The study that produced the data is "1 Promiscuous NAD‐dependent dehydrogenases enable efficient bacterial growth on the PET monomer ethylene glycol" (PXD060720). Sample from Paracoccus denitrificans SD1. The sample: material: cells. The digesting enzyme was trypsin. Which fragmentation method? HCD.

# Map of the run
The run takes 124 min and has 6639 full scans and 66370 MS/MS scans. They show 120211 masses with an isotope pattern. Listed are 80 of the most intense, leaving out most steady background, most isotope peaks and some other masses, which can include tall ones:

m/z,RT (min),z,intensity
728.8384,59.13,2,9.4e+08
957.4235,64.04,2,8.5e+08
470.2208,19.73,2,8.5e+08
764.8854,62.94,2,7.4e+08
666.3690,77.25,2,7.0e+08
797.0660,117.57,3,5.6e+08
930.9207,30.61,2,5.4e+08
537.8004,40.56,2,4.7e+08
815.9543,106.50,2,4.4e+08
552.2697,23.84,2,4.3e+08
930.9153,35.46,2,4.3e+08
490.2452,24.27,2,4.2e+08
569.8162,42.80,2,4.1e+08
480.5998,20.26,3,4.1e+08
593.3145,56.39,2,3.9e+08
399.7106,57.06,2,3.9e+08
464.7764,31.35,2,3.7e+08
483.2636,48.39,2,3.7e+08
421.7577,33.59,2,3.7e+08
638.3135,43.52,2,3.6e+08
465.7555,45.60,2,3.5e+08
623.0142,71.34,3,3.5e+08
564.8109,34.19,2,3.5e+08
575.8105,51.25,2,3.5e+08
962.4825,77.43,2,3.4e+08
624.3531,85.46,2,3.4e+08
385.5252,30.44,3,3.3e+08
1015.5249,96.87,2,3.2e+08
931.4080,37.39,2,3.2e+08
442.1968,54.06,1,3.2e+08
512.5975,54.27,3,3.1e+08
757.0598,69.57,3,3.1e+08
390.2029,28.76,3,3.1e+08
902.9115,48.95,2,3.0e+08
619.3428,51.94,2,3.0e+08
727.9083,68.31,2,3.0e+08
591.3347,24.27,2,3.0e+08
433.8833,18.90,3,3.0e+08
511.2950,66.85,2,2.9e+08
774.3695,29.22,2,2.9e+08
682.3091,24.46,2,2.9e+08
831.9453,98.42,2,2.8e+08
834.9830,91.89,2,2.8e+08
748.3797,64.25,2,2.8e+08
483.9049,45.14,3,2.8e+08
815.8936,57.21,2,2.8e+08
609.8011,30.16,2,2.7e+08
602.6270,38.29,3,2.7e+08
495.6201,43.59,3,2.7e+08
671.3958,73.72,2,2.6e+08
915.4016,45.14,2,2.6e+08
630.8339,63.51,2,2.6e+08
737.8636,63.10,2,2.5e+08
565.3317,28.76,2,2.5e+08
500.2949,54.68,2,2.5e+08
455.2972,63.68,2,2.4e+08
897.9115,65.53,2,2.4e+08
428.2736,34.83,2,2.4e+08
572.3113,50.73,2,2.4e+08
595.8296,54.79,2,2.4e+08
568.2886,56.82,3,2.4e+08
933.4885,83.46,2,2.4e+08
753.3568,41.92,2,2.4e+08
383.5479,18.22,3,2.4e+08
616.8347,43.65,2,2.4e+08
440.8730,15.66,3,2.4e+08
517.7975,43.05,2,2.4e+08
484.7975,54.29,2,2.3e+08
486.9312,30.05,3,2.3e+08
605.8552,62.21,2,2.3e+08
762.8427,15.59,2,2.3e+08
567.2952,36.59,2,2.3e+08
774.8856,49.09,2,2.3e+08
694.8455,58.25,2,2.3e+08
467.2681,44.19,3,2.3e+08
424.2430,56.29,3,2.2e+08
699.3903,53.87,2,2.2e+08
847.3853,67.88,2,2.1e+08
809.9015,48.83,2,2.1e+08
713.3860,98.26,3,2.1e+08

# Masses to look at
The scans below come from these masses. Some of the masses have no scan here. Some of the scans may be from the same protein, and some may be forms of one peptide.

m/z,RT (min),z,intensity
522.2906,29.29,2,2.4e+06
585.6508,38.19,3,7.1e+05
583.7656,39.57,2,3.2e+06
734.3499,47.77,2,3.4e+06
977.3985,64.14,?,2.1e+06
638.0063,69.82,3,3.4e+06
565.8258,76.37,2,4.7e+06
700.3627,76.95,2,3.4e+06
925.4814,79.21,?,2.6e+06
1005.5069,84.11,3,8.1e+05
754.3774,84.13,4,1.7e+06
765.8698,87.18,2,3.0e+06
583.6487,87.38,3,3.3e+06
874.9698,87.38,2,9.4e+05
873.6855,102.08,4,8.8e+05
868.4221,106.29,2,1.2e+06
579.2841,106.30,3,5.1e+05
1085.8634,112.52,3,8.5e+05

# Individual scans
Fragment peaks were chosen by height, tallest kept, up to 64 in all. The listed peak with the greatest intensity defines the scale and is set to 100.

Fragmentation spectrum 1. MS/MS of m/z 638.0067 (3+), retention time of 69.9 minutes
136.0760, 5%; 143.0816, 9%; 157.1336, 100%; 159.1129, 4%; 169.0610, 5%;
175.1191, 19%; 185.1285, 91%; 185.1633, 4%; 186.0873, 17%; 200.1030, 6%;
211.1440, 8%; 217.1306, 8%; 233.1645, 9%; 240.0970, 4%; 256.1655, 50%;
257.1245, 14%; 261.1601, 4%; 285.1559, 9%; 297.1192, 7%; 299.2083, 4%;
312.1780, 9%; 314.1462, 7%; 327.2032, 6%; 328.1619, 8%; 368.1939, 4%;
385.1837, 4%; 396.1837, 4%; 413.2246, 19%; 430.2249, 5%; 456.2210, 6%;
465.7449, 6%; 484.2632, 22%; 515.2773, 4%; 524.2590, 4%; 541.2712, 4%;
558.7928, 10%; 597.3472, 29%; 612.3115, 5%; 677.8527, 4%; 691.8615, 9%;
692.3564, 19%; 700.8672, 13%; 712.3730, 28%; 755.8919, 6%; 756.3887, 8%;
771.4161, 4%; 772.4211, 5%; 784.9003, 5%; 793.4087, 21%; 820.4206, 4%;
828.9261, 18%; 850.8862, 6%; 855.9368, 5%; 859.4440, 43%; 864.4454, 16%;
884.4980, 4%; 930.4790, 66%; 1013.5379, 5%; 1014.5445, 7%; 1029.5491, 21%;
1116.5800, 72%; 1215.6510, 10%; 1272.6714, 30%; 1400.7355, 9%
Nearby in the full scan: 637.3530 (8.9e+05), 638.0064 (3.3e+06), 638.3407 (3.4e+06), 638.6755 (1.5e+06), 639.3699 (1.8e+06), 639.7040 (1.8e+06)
Suggested sequence: ALAAGQQGVSVAFDLATHR (0.99)
Protein: Methylmalonyl-CoA mutase (Pden_3681, A1B8A4)
Peak assignments: [(175.1191, "y1"), (312.1780, "y2"), (413.2246, "y3"), (484.2632, "y4"), (597.3472, "y5"), (712.3730, "y6"), (859.4440, "y7"), (430.2249, "y7^2+"), (930.4790, "y8"), (465.7449, "y8^2+"), (1029.5491, "y9"), (515.2773, "y9^2+"), (1116.5800, "y10"), (558.7928, "y10^2+"), (1215.6510, "y11"), (1272.6714, "y12"), (1400.7355, "y13"), (700.8672, "y13^2+"), (793.4087, "y15^2+"), (828.9261, "y16^2+"), (864.4454, "y17^2+"), (185.1285, "b2"), (256.1655, "b3"), (327.2032, "b4"), (691.8615, "y13-H2O^2+"), (692.3564, "y13-NH3^2+"), (755.8919, "y14-H2O^2+"), (756.3887, "y14-NH3^2+"), (784.9003, "y15-NH3^2+"), (820.4206, "y16-NH3^2+"), (855.9368, "y17-NH3^2+"), (157.1336, "a2"), (299.2083, "a4"), (143.0816, "int(AA)"), (186.0873, "int(GQ)"), (200.1030, "int(AAG)"), (257.1245, "int(QQ)"), (285.1559, "int(QGV)"), (314.1462, "int(GQQ)"), (328.1619, "int(AAGQ)"), (385.1837, "int(AGQQ)")]

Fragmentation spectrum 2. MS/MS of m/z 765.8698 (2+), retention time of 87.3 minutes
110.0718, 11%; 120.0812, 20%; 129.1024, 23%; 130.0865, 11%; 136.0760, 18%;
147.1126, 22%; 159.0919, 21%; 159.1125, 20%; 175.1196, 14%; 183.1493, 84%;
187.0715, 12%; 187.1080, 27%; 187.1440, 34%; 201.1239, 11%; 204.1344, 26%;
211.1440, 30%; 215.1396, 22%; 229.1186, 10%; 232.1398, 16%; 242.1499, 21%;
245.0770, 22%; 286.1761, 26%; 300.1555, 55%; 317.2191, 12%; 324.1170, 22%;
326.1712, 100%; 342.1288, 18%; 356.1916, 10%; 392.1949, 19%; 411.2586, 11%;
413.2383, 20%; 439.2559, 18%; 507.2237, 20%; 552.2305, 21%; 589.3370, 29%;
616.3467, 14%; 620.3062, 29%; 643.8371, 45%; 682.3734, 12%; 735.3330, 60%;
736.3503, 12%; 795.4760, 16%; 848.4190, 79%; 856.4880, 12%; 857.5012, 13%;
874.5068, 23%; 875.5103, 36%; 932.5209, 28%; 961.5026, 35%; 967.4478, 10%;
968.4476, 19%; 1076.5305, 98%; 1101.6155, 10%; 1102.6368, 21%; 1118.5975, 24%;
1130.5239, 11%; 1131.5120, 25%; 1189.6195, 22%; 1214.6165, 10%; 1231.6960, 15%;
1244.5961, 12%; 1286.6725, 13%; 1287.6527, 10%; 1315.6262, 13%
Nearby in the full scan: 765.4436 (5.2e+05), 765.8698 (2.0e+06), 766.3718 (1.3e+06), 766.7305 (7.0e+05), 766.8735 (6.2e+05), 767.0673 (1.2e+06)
Suggested sequence: EDPIDILDIDNMK (0.99)
Protein: Methylmalonyl-CoA mutase (Pden_3681, A1B8A4)
Peak assignments: [(147.1126, "y1"), (392.1949, "y3"), (507.2237, "y4"), (620.3062, "y5"), (735.3330, "y6"), (848.4190, "y7"), (961.5026, "y8"), (1076.5305, "y9"), (1189.6195, "y10"), (1286.6725, "y11"), (643.8371, "y11^2+"), (245.0770, "b2"), (342.1288, "b3"), (129.1024, "y1-H2O"), (130.0865, "y1-NH3"), (324.1170, "b3-H2O"), (552.2305, "b5-H2O"), (326.1712, "int(DPI)"), (439.2559, "int(PIDI)")]

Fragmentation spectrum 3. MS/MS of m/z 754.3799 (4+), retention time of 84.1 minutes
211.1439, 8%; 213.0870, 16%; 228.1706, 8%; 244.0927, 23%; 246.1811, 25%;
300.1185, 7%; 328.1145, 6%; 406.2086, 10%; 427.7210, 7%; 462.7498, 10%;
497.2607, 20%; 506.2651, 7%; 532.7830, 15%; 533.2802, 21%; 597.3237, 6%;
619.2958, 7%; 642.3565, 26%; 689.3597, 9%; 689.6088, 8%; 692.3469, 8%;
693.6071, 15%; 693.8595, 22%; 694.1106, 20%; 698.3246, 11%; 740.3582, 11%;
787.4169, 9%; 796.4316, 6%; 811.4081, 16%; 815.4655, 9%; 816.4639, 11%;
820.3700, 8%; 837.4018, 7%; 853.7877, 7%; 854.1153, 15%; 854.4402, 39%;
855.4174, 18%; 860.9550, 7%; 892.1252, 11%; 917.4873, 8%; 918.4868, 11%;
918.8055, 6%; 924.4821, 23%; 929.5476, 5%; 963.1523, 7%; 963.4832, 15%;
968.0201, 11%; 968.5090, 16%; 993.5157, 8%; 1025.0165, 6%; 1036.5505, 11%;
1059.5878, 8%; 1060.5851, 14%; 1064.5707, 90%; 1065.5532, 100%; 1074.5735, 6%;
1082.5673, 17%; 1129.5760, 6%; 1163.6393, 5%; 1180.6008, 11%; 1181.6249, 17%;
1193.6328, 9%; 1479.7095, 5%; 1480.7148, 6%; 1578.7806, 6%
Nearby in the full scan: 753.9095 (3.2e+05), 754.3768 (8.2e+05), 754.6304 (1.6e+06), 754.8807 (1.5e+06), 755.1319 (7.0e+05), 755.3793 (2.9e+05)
Suggested sequence: GADPDSLTWHTLEGIEVKPLYTETDVK (0.99)
Protein: Methylmalonyl-CoA mutase (Pden_3681, A1B8A4)
Peak assignments: [(246.1811, "y2"), (692.3469, "y6"), (855.4174, "y7"), (968.5090, "y8"), (1065.5532, "y9"), (533.2802, "y9^2+"), (1193.6328, "y10"), (597.3237, "y10^2+"), (796.4316, "y14^2+"), (860.9550, "y15^2+"), (917.4873, "y16^2+"), (968.0201, "y17^2+"), (1036.5505, "y18^2+"), (1129.5760, "y19^2+"), (853.7877, "y22^3+"), (892.1252, "y23^3+"), (924.4821, "y24^3+"), (693.6071, "y24^4+"), (244.0927, "b3"), (228.1706, "y2-H2O"), (837.4018, "y7-H2O"), (787.4169, "y14-H2O^2+"), (300.1185, "int(PDS)"), (328.1145, "int(DPD)"), (693.8595, "y24^4+ isotope"), (694.1106, "y24^4+ 2nd isotope"), (854.1153, "y22^3+ isotope")]

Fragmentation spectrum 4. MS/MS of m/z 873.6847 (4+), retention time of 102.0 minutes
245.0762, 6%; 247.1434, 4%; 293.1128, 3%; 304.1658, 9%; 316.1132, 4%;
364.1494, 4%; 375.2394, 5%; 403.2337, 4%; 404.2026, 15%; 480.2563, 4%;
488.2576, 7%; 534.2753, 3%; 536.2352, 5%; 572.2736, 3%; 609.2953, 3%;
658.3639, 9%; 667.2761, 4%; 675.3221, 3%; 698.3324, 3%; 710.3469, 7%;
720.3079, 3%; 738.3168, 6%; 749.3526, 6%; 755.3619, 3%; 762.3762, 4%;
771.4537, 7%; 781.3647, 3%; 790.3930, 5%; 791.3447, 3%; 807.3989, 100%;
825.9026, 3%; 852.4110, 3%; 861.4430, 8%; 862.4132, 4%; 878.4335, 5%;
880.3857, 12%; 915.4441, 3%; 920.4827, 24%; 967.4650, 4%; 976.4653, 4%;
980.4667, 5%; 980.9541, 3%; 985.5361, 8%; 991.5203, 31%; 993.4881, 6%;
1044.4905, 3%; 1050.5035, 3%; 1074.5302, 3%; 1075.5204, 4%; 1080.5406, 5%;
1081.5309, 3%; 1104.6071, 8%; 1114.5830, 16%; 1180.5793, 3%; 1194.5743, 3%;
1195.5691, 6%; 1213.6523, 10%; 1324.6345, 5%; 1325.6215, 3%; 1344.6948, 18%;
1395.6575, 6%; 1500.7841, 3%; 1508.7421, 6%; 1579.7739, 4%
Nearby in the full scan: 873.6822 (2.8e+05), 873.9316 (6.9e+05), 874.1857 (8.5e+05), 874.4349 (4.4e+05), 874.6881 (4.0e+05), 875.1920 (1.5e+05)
Suggested sequence: TAYEAMAAALGGTQSLHTNALDEAIALPTEFSAR (0.90)
Protein: Methylmalonyl-CoA mutase (Pden_3681, A1B8A4)
Peak assignments: [(480.2563, "y4"), (609.2953, "y5"), (710.3469, "y6"), (807.3989, "y7"), (404.2026, "y7^2+"), (920.4827, "y8"), (991.5203, "y9"), (1104.6071, "y10"), (536.2352, "b5"), (667.2761, "b6"), (738.3168, "b7"), (880.3857, "b9"), (1050.5035, "b11"), (980.4667, "b20^2+"), (720.3079, "b7-H2O"), (791.3447, "b8-H2O"), (245.0762, "int(DE)"), (293.1128, "int(YE)"), (316.1132, "int(DEA)"), (364.1494, "int(AYE)")]

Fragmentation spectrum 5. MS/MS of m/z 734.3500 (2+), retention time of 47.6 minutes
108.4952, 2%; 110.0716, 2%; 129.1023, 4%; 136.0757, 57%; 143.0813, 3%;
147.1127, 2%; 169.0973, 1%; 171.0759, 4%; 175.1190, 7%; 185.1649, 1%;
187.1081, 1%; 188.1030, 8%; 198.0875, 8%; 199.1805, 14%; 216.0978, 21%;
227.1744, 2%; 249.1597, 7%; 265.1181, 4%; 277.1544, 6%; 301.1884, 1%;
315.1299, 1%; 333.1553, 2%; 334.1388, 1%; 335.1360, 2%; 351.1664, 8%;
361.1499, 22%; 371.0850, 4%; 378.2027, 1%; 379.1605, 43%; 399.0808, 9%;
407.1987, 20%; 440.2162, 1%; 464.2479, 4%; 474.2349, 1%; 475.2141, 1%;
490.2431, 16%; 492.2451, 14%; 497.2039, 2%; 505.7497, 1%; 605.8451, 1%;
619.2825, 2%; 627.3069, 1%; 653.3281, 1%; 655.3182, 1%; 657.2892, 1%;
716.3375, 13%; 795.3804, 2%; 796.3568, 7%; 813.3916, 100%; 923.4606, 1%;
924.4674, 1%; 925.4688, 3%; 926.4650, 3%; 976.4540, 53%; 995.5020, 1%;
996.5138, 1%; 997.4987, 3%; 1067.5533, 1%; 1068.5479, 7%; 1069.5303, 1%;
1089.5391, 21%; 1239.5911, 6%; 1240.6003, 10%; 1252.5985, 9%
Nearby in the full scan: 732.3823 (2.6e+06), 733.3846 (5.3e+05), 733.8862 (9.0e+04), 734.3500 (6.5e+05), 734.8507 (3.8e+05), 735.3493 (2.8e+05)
Suggested sequence: NTYIYPPEPSMR (0.99)
Protein: Methylmalonyl-CoA mutase (Pden_3681, A1B8A4)
Peak assignments: [(175.1190, "y1"), (490.2431, "y4"), (619.2825, "y5"), (716.3375, "y6"), (813.3916, "y7"), (407.1987, "y7^2+"), (976.4540, "y8"), (1089.5391, "y9"), (1252.5985, "y10"), (216.0978, "b2"), (379.1605, "b3"), (492.2451, "b4"), (795.3804, "y7-H2O"), (796.3568, "y7-NH3"), (198.0875, "b2-H2O"), (361.1499, "b3-H2O"), (474.2349, "b4-H2O"), (475.2141, "b4-NH3"), (188.1030, "a2"), (351.1664, "a3"), (464.2479, "a4"), (249.1597, "int(YI-CO)"), (265.1181, "int(TY)"), (277.1544, "int(YI)"), (378.2027, "int(TYI)"), (440.2162, "int(YIY)"), (136.0757, "imm Y")]

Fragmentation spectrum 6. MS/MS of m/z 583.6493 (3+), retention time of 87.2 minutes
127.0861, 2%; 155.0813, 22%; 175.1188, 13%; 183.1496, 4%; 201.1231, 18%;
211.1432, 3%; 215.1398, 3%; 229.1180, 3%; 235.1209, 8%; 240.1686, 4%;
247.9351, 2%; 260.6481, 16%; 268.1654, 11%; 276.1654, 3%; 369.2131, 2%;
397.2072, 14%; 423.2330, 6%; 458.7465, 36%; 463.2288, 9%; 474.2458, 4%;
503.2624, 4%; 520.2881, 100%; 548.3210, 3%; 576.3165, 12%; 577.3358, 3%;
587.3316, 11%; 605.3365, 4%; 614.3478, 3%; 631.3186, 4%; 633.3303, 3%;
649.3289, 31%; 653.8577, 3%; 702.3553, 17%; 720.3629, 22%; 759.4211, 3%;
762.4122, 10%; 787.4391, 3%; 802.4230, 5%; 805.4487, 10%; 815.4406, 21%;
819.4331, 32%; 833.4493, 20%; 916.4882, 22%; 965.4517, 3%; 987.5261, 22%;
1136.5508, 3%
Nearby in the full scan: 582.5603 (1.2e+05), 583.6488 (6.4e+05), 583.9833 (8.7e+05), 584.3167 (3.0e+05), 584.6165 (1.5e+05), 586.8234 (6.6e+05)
Suggested sequence: DLPHLGSLPGIEPFTR (0.99)
Protein: Methylmalonyl-CoA mutase (Pden_3681, A1B8A4)
Peak assignments: [(175.1188, "y1"), (276.1654, "y2"), (423.2330, "y3"), (520.2881, "y4"), (260.6481, "y4^2+"), (649.3289, "y5"), (762.4122, "y6"), (819.4331, "y7"), (916.4882, "y8"), (458.7465, "y8^2+"), (229.1180, "b2"), (463.2288, "b4"), (576.3165, "b5"), (633.3303, "b6"), (720.3629, "b7"), (833.4493, "b8"), (987.5261, "b10"), (503.2624, "y4-NH3"), (631.3186, "y5-H2O"), (702.3553, "b7-H2O"), (815.4406, "b8-H2O"), (201.1231, "a2"), (548.3210, "a5"), (605.3365, "a6"), (127.0861, "int(PG-CO)"), (155.0813, "int(PG)"), (183.1496, "int(LP-CO)"), (211.1432, "int(LP)"), (268.1654, "int(LPG)"), (397.2072, "int(PGIE)")]

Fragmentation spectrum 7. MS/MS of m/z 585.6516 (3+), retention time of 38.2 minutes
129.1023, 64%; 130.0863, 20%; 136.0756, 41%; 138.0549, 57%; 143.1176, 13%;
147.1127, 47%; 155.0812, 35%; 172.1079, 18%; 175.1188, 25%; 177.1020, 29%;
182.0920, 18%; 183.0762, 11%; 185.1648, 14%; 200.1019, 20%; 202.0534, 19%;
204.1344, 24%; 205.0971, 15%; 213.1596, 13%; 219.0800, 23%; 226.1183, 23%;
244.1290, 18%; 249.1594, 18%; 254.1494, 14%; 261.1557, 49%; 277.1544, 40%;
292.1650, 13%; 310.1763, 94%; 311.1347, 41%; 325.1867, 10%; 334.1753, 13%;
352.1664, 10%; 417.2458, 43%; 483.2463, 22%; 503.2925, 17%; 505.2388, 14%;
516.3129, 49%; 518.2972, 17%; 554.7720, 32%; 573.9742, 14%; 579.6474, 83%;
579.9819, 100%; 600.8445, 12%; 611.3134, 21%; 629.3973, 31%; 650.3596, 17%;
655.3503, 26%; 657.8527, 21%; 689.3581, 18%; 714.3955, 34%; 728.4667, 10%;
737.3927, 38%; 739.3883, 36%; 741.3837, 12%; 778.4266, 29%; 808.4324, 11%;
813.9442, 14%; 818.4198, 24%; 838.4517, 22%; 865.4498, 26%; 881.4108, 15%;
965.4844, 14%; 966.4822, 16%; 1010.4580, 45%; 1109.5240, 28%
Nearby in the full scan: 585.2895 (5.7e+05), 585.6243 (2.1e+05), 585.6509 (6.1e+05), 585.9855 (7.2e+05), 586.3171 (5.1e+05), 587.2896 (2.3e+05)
Suggested sequence: QAQIDRGEEVIVGVNK (0.99)
Protein: Methylmalonyl-CoA mutase (Pden_3681, A1B8A4)
Peak assignments: [(147.1127, "y1"), (261.1557, "y2"), (417.2458, "y4"), (516.3129, "y5"), (629.3973, "y6"), (728.4667, "y7"), (657.8527, "y12^2+"), (714.3955, "y13^2+"), (778.4266, "y14^2+"), (813.9442, "y15^2+"), (200.1019, "b2"), (129.1023, "y1-H2O"), (130.0863, "y1-NH3"), (244.1290, "y2-NH3"), (182.0920, "b2-H2O"), (183.0762, "b2-NH3"), (311.1347, "b3-NH3"), (881.4108, "b8-NH3"), (1010.4580, "b9-NH3"), (505.2388, "b9-H2O^2+"), (1109.5240, "b10-NH3"), (554.7720, "b10-H2O^2+"), (611.3134, "b11-H2O^2+"), (689.3581, "b13-H2O^2+"), (739.3883, "b14-NH3^2+"), (172.1079, "a2"), (579.6474, "precursor-H2O^3+"), (185.1648, "int(VI-CO)"), (213.1596, "int(VI)"), (579.9819, "precursor-H2O^3+ isotope")]
Probable co-eluting peptide: AM(ox)PGVAASSTGASFTQVR/3 at m/z 585.29, with y1 175.1188, b2 219.0800, y4 503.2925, y5 650.3596, y6 737.3927, y7 808.4324, y8 865.4498

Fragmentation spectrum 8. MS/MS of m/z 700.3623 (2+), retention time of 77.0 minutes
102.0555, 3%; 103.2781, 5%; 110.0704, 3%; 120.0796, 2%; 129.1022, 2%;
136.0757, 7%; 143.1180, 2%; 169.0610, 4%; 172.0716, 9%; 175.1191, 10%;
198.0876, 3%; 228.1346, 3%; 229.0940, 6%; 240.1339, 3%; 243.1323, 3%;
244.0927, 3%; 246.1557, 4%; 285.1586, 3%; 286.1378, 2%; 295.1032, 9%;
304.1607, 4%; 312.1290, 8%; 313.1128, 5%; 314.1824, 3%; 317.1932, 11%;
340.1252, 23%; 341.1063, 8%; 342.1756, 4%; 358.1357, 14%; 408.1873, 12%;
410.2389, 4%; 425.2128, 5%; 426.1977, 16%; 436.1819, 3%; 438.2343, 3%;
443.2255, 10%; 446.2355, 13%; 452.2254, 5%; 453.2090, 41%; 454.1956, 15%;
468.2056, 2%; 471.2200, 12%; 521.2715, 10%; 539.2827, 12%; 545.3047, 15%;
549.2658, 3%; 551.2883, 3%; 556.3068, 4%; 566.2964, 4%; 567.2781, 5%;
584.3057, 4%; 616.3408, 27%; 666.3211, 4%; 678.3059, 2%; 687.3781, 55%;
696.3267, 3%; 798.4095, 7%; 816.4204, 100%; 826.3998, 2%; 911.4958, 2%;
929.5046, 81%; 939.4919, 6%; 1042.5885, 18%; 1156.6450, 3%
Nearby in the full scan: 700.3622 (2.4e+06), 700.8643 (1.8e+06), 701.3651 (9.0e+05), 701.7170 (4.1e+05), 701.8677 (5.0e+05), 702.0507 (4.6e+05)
Suggested sequence: EGGNLLEAAVEAAR (0.99)
Protein: Methylmalonyl-CoA mutase (Pden_3681, A1B8A4)
Peak assignments: [(175.1191, "y1"), (246.1557, "y2"), (317.1932, "y3"), (446.2355, "y4"), (545.3047, "y5"), (616.3408, "y6"), (687.3781, "y7"), (816.4204, "y8"), (929.5046, "y9"), (1042.5885, "y10"), (244.0927, "b3"), (358.1357, "b4"), (471.2200, "b5"), (584.3057, "b6"), (798.4095, "y8-H2O"), (911.4958, "y9-H2O"), (169.0610, "b2-H2O"), (340.1252, "b4-H2O"), (341.1063, "b4-NH3"), (453.2090, "b5-H2O"), (454.1956, "b5-NH3"), (566.2964, "b6-H2O"), (567.2781, "b6-NH3"), (696.3267, "b7-NH3"), (102.0555, "a1"), (443.2255, "a5"), (556.3068, "a6"), (172.0716, "int(GN)"), (228.1346, "int(NL)"), (229.0940, "int(GGN)"), (243.1323, "int(LE)"), (342.1756, "int(GGNL)")]

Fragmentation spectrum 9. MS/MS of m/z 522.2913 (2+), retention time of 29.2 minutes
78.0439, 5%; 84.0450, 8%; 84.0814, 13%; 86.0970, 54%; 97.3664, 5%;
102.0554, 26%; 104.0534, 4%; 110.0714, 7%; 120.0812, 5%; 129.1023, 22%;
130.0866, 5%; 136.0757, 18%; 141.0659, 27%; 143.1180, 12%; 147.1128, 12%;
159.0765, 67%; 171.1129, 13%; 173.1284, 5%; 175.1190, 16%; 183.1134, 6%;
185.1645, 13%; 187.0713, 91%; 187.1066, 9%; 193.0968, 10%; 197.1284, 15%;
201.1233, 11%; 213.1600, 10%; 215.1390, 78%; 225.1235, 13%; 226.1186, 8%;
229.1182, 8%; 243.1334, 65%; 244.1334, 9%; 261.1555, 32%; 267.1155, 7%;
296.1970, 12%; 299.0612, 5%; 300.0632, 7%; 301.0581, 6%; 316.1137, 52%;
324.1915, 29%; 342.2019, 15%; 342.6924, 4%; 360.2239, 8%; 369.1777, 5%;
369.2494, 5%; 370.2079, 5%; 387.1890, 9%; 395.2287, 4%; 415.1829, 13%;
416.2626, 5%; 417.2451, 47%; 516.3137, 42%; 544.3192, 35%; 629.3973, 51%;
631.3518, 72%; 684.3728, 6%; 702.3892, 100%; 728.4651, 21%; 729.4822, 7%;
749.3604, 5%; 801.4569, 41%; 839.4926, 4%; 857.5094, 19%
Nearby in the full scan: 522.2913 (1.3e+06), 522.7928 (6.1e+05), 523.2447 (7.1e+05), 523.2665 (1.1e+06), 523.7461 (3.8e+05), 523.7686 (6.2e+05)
Relative to scan 7, this peptide measures about 711.36 Da lighter. Shared peaks include that scan's y1, y2, y4, y5, y6 and y7.
Suggested sequence: GEEVIVGVNK (0.99)
Protein: Methylmalonyl-CoA mutase (Pden_3681, A1B8A4)
Peak assignments: [(147.1128, "y1"), (261.1555, "y2"), (360.2239, "y3"), (417.2451, "y4"), (516.3137, "y5"), (629.3973, "y6"), (728.4651, "y7"), (857.5094, "y8"), (187.0713, "b2"), (316.1137, "b3"), (415.1829, "b4"), (129.1023, "y1-H2O"), (130.0866, "y1-NH3"), (839.4926, "y8-H2O"), (159.0765, "a2"), (387.1890, "a4"), (324.1915, "int(EVI-H2O)"), (342.2019, "int(EVI)"), (369.2494, "int(VIVG)"), (370.2079, "int(VGVN)"), (84.0450, "imm E-H2O"), (84.0814, "imm K-NH3"), (86.0970, "imm L/I"), (102.0554, "imm E")]

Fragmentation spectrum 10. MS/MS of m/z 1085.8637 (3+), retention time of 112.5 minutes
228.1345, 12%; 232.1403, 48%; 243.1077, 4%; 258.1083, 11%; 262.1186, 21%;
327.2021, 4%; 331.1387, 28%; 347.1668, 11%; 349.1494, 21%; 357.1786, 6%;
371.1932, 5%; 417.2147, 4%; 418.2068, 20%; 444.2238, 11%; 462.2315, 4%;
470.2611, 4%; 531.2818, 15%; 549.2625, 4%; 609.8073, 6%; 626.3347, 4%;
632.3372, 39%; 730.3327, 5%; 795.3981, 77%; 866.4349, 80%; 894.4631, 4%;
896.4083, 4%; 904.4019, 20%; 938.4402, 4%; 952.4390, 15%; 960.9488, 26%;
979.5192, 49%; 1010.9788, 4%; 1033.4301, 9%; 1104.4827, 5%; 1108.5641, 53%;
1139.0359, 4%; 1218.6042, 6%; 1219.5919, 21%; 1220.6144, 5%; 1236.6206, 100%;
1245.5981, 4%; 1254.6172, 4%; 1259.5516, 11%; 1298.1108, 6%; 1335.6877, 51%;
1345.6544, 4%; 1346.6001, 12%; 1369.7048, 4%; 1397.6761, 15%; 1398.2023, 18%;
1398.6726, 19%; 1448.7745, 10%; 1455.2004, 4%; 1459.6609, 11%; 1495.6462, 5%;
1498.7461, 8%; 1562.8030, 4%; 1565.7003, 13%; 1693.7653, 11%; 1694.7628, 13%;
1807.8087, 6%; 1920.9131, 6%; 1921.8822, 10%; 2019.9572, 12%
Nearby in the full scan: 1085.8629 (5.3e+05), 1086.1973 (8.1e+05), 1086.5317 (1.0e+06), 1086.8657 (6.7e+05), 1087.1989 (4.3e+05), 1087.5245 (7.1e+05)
Suggested sequence: FNSISISGYHMQEAGANLVQELAYTLADGR (0.99)
Protein: Methylmalonyl-CoA mutase (Pden_3681, A1B8A4)
Peak assignments: [(232.1403, "y2"), (347.1668, "y3"), (418.2068, "y4"), (531.2818, "y5"), (632.3372, "y6"), (795.3981, "y7"), (866.4349, "y8"), (979.5192, "y9"), (1108.5641, "y10"), (1236.6206, "y11"), (1335.6877, "y12"), (1448.7745, "y13"), (1562.8030, "y14"), (1397.6761, "y26^2+"), (262.1186, "b2"), (349.1494, "b3"), (462.2315, "b4"), (549.2625, "b5"), (1565.7003, "b14"), (1693.7653, "b16"), (1807.8087, "b17"), (904.4019, "b17^2+"), (960.9488, "b18^2+"), (2019.9572, "b19"), (1139.0359, "b21^2+"), (1455.2004, "b27^2+"), (1218.6042, "y11-H2O"), (1219.5919, "y11-NH3"), (609.8073, "y11-H2O^2+"), (1245.5981, "y23-NH3^2+"), (1345.6544, "y25-NH3^2+"), (331.1387, "b3-H2O"), (444.2238, "b4-H2O"), (952.4390, "b9-NH3"), (228.1345, "int(NL)"), (243.1077, "int(GAN)"), (258.1083, "int(QE)"), (327.2021, "int(NLV)"), (357.1786, "int(VQE)"), (371.1932, "int(QEL)"), (470.2611, "int(LVQE)"), (1694.7628, "b16 isotope")]

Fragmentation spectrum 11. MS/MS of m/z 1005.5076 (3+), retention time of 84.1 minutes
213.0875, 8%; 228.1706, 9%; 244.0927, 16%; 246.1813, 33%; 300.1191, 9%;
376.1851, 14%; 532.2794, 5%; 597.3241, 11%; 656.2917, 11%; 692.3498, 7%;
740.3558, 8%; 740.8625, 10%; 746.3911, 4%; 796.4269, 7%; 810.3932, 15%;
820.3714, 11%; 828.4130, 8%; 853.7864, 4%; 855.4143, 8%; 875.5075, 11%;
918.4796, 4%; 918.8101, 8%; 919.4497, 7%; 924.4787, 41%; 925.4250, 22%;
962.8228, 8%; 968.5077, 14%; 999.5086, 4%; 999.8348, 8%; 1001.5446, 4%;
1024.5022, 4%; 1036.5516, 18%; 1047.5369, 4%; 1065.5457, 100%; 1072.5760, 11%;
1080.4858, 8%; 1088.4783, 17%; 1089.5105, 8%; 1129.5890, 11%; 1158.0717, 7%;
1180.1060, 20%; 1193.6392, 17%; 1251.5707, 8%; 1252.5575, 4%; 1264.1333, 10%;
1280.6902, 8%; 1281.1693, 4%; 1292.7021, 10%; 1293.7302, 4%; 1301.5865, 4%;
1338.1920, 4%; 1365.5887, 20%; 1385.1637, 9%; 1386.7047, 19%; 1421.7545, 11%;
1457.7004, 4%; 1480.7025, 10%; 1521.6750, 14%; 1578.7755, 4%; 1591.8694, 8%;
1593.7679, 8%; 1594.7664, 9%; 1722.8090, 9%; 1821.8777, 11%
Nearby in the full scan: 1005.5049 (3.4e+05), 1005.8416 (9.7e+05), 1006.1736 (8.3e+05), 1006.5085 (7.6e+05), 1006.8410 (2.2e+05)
The same neutral mass as scan 3, in a different charge state and at about the same time. Recurring here: that scan's y8, y9, y10, y10^2+, y14^2+, y18^2+, y19^2+ and y24^3+.
Suggested sequence: GADPDSLTWHTLEGIEVKPLYTETDVK (0.99)
Protein: Methylmalonyl-CoA mutase (Pden_3681, A1B8A4)
Peak assignments: [(246.1813, "y2"), (692.3498, "y6"), (855.4143, "y7"), (968.5077, "y8"), (1065.5457, "y9"), (1193.6392, "y10"), (597.3241, "y10^2+"), (1292.7021, "y11"), (1421.7545, "y12"), (1591.8694, "y14"), (796.4269, "y14^2+"), (1036.5516, "y18^2+"), (1129.5890, "y19^2+"), (1180.1060, "y20^2+"), (924.4787, "y24^3+"), (962.8228, "y25^3+"), (244.0927, "b3"), (656.2917, "b7"), (1080.4858, "b10"), (1593.7679, "b15"), (1722.8090, "b16"), (1821.8777, "b17"), (1385.1637, "b25^2+"), (228.1706, "y2-H2O"), (1047.5369, "y9-H2O"), (999.5086, "precursor-H2O^3+"), (999.8348, "precursor-NH3^3+"), (213.0875, "int(DP)"), (300.1191, "int(PDS)"), (1594.7664, "b15 isotope")]

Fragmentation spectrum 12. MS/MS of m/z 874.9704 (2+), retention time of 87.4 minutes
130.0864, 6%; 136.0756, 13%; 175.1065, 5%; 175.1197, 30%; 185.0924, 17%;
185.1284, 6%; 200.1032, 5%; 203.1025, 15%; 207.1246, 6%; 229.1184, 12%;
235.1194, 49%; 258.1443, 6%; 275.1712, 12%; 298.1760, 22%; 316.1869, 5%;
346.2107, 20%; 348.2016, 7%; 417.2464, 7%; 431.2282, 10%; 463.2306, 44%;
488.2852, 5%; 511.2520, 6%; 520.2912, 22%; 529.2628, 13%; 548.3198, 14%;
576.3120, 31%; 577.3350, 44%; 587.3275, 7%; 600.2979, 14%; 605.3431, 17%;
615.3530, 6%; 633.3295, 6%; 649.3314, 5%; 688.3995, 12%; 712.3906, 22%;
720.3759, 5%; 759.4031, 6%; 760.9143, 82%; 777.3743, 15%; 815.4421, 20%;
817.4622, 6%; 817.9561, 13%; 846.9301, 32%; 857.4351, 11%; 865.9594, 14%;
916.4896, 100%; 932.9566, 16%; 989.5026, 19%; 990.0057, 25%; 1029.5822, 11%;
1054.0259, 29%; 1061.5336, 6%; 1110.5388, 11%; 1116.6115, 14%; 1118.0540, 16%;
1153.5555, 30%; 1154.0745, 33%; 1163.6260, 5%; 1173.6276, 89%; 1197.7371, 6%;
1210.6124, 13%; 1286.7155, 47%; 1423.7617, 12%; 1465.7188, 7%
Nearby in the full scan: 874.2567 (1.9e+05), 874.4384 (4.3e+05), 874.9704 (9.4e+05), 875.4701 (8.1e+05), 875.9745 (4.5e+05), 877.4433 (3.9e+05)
The same neutral mass as scan 6, in a different charge state and at about the same time. The peaks in common include scan 6's b4, b5, b6, b7, y1, y4, y5 and y8.
Suggested sequence: DLPHLGSLPGIEPFTR (0.99)
Protein: Methylmalonyl-CoA mutase (Pden_3681, A1B8A4)
Peak assignments: [(175.1197, "y1"), (520.2912, "y4"), (649.3314, "y5"), (916.4896, "y8"), (1029.5822, "y9"), (1116.6115, "y10"), (1173.6276, "y11"), (587.3275, "y11^2+"), (1286.7155, "y12"), (1423.7617, "y13"), (712.3906, "y13^2+"), (760.9143, "y14^2+"), (817.4622, "y15^2+"), (229.1184, "b2"), (463.2306, "b4"), (576.3120, "b5"), (633.3295, "b6"), (720.3759, "b7"), (815.4421, "b8-H2O"), (298.1760, "a3"), (548.3198, "a5"), (605.3431, "a6"), (865.9594, "precursor-H2O^2+"), (207.1246, "int(PH-CO)"), (235.1194, "int(PH)"), (258.1443, "int(LGS)"), (348.2016, "int(LPH)")]

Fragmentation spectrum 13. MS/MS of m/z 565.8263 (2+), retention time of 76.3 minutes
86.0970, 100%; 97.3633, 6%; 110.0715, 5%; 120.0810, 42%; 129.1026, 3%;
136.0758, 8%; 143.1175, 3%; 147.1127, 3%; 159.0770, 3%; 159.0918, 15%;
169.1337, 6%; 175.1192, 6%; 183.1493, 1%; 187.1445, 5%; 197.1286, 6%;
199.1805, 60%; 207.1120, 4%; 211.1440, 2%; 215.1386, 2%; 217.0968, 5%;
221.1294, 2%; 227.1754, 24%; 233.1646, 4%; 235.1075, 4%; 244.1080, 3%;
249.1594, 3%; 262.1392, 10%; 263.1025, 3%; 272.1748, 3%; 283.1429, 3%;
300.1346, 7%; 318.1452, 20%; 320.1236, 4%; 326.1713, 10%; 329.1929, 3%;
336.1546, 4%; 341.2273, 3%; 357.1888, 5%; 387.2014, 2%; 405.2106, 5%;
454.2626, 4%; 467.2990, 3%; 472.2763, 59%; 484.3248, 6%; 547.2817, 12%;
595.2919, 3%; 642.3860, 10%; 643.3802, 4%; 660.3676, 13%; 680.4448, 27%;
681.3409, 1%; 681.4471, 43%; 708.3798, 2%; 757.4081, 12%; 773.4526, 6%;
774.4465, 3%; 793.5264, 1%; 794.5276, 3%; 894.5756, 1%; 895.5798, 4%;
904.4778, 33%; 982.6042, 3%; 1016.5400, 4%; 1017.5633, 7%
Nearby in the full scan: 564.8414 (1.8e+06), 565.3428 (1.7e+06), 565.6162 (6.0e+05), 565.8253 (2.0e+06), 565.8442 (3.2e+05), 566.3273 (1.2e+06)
Suggested sequence: ILFDGIPLDK (0.99)
Protein: Methylmalonyl-CoA mutase (Pden_3681, A1B8A4)
Peak assignments: [(147.1127, "y1"), (262.1392, "y2"), (472.2763, "y4"), (642.3860, "y6"), (757.4081, "y7"), (904.4778, "y8"), (1017.5633, "y9"), (227.1754, "b2"), (129.1026, "y1-H2O"), (454.2626, "y4-H2O"), (199.1805, "a2"), (183.1493, "int(IP-CO)"), (211.1440, "int(IP)"), (235.1075, "int(FD-CO)"), (263.1025, "int(FD)"), (320.1236, "int(FDG)"), (326.1713, "int(PLD)"), (86.0970, "imm L/I"), (120.0810, "imm F")]

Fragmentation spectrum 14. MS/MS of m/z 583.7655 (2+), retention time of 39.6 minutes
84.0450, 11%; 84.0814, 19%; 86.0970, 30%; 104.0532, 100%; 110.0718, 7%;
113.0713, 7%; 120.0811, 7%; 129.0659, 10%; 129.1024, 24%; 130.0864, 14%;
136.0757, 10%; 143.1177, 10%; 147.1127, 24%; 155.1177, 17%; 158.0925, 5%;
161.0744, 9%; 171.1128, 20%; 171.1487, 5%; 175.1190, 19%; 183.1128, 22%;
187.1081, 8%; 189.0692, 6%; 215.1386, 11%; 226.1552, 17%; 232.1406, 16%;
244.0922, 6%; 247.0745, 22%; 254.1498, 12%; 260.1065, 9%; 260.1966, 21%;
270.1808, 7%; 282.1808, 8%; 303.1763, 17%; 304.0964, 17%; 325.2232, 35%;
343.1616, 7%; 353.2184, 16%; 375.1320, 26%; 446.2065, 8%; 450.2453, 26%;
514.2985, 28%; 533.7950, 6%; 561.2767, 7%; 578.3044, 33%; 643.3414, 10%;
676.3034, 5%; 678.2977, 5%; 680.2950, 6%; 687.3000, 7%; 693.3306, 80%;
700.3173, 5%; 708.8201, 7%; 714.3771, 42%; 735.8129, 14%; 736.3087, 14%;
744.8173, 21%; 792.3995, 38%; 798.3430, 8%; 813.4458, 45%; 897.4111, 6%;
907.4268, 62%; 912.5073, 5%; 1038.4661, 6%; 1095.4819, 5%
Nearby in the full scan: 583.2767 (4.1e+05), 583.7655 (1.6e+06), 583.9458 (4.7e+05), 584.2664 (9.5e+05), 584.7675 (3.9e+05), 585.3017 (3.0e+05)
Suggested sequence: AGMDVDQFAGR (0.99)
Protein: Methylmalonyl-CoA mutase (Pden_3681, A1B8A4)
Peak assignments: [(175.1190, "y1"), (232.1406, "y2"), (303.1763, "y3"), (450.2453, "y4"), (578.3044, "y5"), (693.3306, "y6"), (792.3995, "y7"), (907.4268, "y8"), (1038.4661, "y9"), (1095.4819, "y10"), (129.0659, "b2"), (260.1065, "b3"), (375.1320, "b4"), (158.0925, "y1-NH3"), (561.2767, "y5-NH3"), (676.3034, "y6-NH3"), (161.0744, "int(GM-CO)"), (189.0692, "int(GM)"), (244.0922, "int(DQ)"), (247.0745, "int(MD)"), (304.0964, "int(GMD)"), (343.1616, "int(VDQ)"), (84.0450, "imm Q-NH3"), (104.0532, "imm M"), (120.0811, "imm F")]

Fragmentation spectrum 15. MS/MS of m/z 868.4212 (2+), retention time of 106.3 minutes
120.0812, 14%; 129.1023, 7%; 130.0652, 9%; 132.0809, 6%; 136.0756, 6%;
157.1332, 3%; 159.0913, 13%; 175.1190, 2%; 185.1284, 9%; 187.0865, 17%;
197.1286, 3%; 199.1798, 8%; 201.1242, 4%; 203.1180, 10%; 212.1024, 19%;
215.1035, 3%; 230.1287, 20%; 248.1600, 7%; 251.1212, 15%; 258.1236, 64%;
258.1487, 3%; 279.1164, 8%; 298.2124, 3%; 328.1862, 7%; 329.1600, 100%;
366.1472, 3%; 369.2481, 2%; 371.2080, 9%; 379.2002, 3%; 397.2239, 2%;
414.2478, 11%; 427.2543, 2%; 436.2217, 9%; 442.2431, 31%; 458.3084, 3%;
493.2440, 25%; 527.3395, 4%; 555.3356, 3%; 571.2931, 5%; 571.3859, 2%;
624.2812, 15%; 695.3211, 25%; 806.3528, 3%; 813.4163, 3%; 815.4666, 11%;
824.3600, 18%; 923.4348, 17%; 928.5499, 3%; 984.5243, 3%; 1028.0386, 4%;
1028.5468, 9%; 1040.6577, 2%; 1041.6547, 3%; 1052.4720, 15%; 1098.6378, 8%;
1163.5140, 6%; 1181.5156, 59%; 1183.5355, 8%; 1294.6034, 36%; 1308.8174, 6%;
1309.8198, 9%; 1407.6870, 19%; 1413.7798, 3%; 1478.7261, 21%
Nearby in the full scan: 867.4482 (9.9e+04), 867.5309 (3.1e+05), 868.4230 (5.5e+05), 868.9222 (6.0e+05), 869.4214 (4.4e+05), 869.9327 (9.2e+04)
Suggested sequence: AWALIEEVEAMGGMTK (0.99)
Protein: Methylmalonyl-CoA mutase (Pden_3681, A1B8A4)
Peak assignments: [(248.1600, "y2"), (379.2002, "y3"), (436.2217, "y4"), (493.2440, "y5"), (624.2812, "y6"), (695.3211, "y7"), (824.3600, "y8"), (923.4348, "y9"), (1052.4720, "y10"), (1181.5156, "y11"), (1294.6034, "y12"), (1407.6870, "y13"), (1478.7261, "y14"), (258.1236, "b2"), (329.1600, "b3"), (442.2431, "b4"), (555.3356, "b5"), (813.4163, "b7"), (129.1023, "y1-H2O"), (806.3528, "y8-H2O"), (1163.5140, "y11-H2O"), (230.1287, "a2"), (414.2478, "a4"), (157.1332, "int(AL-CO)"), (185.1284, "int(AL)"), (298.2124, "int(ALI)"), (371.2080, "int(WAL)"), (427.2543, "int(ALIE)"), (159.0913, "imm W")]

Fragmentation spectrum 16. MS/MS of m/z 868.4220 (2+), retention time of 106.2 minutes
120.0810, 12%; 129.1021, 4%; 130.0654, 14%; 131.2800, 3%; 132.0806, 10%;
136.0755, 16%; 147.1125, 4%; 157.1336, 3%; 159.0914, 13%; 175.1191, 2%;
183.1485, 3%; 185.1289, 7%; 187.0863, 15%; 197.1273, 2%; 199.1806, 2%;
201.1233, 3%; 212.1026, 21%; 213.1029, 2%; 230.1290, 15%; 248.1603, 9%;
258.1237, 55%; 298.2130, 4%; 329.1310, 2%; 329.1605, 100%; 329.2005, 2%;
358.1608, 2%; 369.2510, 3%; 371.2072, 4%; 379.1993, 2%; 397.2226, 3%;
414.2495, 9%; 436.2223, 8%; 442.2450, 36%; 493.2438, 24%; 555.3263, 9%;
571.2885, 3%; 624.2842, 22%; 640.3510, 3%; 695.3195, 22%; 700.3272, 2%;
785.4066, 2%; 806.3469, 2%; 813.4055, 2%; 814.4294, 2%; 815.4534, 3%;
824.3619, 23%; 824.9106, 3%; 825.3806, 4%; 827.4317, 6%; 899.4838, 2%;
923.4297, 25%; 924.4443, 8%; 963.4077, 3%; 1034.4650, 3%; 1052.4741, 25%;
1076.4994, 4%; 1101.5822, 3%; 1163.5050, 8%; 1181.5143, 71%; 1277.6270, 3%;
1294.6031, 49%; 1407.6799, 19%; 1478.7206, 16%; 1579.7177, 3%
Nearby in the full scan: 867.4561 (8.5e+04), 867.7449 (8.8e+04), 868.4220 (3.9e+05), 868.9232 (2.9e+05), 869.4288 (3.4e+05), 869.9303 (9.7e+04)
Same precursor as scan 15 and at about the same time. Recurring here: that scan's y7, y8, y9, y10, y11, y12, y13 and y14.
Suggested sequence: AWALIEEVEAMGGMTK (0.99)
Protein: Methylmalonyl-CoA mutase (Pden_3681, A1B8A4)
Peak assignments: [(147.1125, "y1"), (248.1603, "y2"), (379.1993, "y3"), (436.2223, "y4"), (493.2438, "y5"), (624.2842, "y6"), (695.3195, "y7"), (824.3619, "y8"), (923.4297, "y9"), (1052.4741, "y10"), (1181.5143, "y11"), (1294.6031, "y12"), (1407.6799, "y13"), (1478.7206, "y14"), (258.1237, "b2"), (329.1605, "b3"), (442.2450, "b4"), (555.3263, "b5"), (813.4055, "b7"), (129.1021, "y1-H2O"), (806.3469, "y8-H2O"), (1034.4650, "y10-H2O"), (1163.5050, "y11-H2O"), (230.1290, "a2"), (414.2495, "a4"), (157.1336, "int(AL-CO)"), (185.1289, "int(AL)"), (298.2130, "int(ALI)"), (358.1608, "int(EEV)"), (371.2072, "int(WAL)"), (159.0914, "imm W")]

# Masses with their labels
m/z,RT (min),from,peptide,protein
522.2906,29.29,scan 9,GEEVIVGVNK,Methylmalonyl-CoA mutase (A1B8A4)
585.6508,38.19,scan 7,QAQIDRGEEVIVGVNK,Methylmalonyl-CoA mutase (A1B8A4)
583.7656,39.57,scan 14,AGMDVDQFAGR,Methylmalonyl-CoA mutase (A1B8A4)
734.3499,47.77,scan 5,NTYIYPPEPSMR,Methylmalonyl-CoA mutase (A1B8A4)
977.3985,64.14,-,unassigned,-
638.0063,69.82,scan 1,ALAAGQQGVSVAFDLATHR,Methylmalonyl-CoA mutase (A1B8A4)
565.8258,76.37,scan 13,ILFDGIPLDK,Methylmalonyl-CoA mutase (A1B8A4)
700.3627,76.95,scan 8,EGGNLLEAAVEAAR,Methylmalonyl-CoA mutase (A1B8A4)
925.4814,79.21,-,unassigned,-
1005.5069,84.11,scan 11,GADPDSLTWHTLEGIEVKPLYTETDVK,Methylmalonyl-CoA mutase (A1B8A4)
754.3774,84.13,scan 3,GADPDSLTWHTLEGIEVKPLYTETDVK,Methylmalonyl-CoA mutase (A1B8A4)
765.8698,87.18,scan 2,EDPIDILDIDNMK,Methylmalonyl-CoA mutase (A1B8A4)
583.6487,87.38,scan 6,DLPHLGSLPGIEPFTR,Methylmalonyl-CoA mutase (A1B8A4)
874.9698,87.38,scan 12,DLPHLGSLPGIEPFTR,Methylmalonyl-CoA mutase (A1B8A4)
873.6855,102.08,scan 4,TAYEAMAAALGGTQSLHTNALDEAIALPTEFSAR,Methylmalonyl-CoA mutase (A1B8A4)
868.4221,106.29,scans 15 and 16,AWALIEEVEAMGGMTK,Methylmalonyl-CoA mutase (A1B8A4)
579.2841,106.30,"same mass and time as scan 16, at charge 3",AWALIEEVEAMGGMTK,Methylmalonyl-CoA mutase (A1B8A4)
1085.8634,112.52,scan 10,FNSISISGYHMQEAGANLVQELAYTLADGR,Methylmalonyl-CoA mutase (A1B8A4)

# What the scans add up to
- Scans 1, 2, 3, 4, 5, 6, 7, 8, 9, 10, 11, 12, 13, 14, 15 and 16: 13 peptides of Methylmalonyl-CoA mutase (Pden_3681, A1B8A4). These scans cover residues 22-64, 97-115, 143-152, 200-211, 227-256, 265-275, 340-373, 412-427, 446-461, 467-479 and 513-526 of its 714 residues.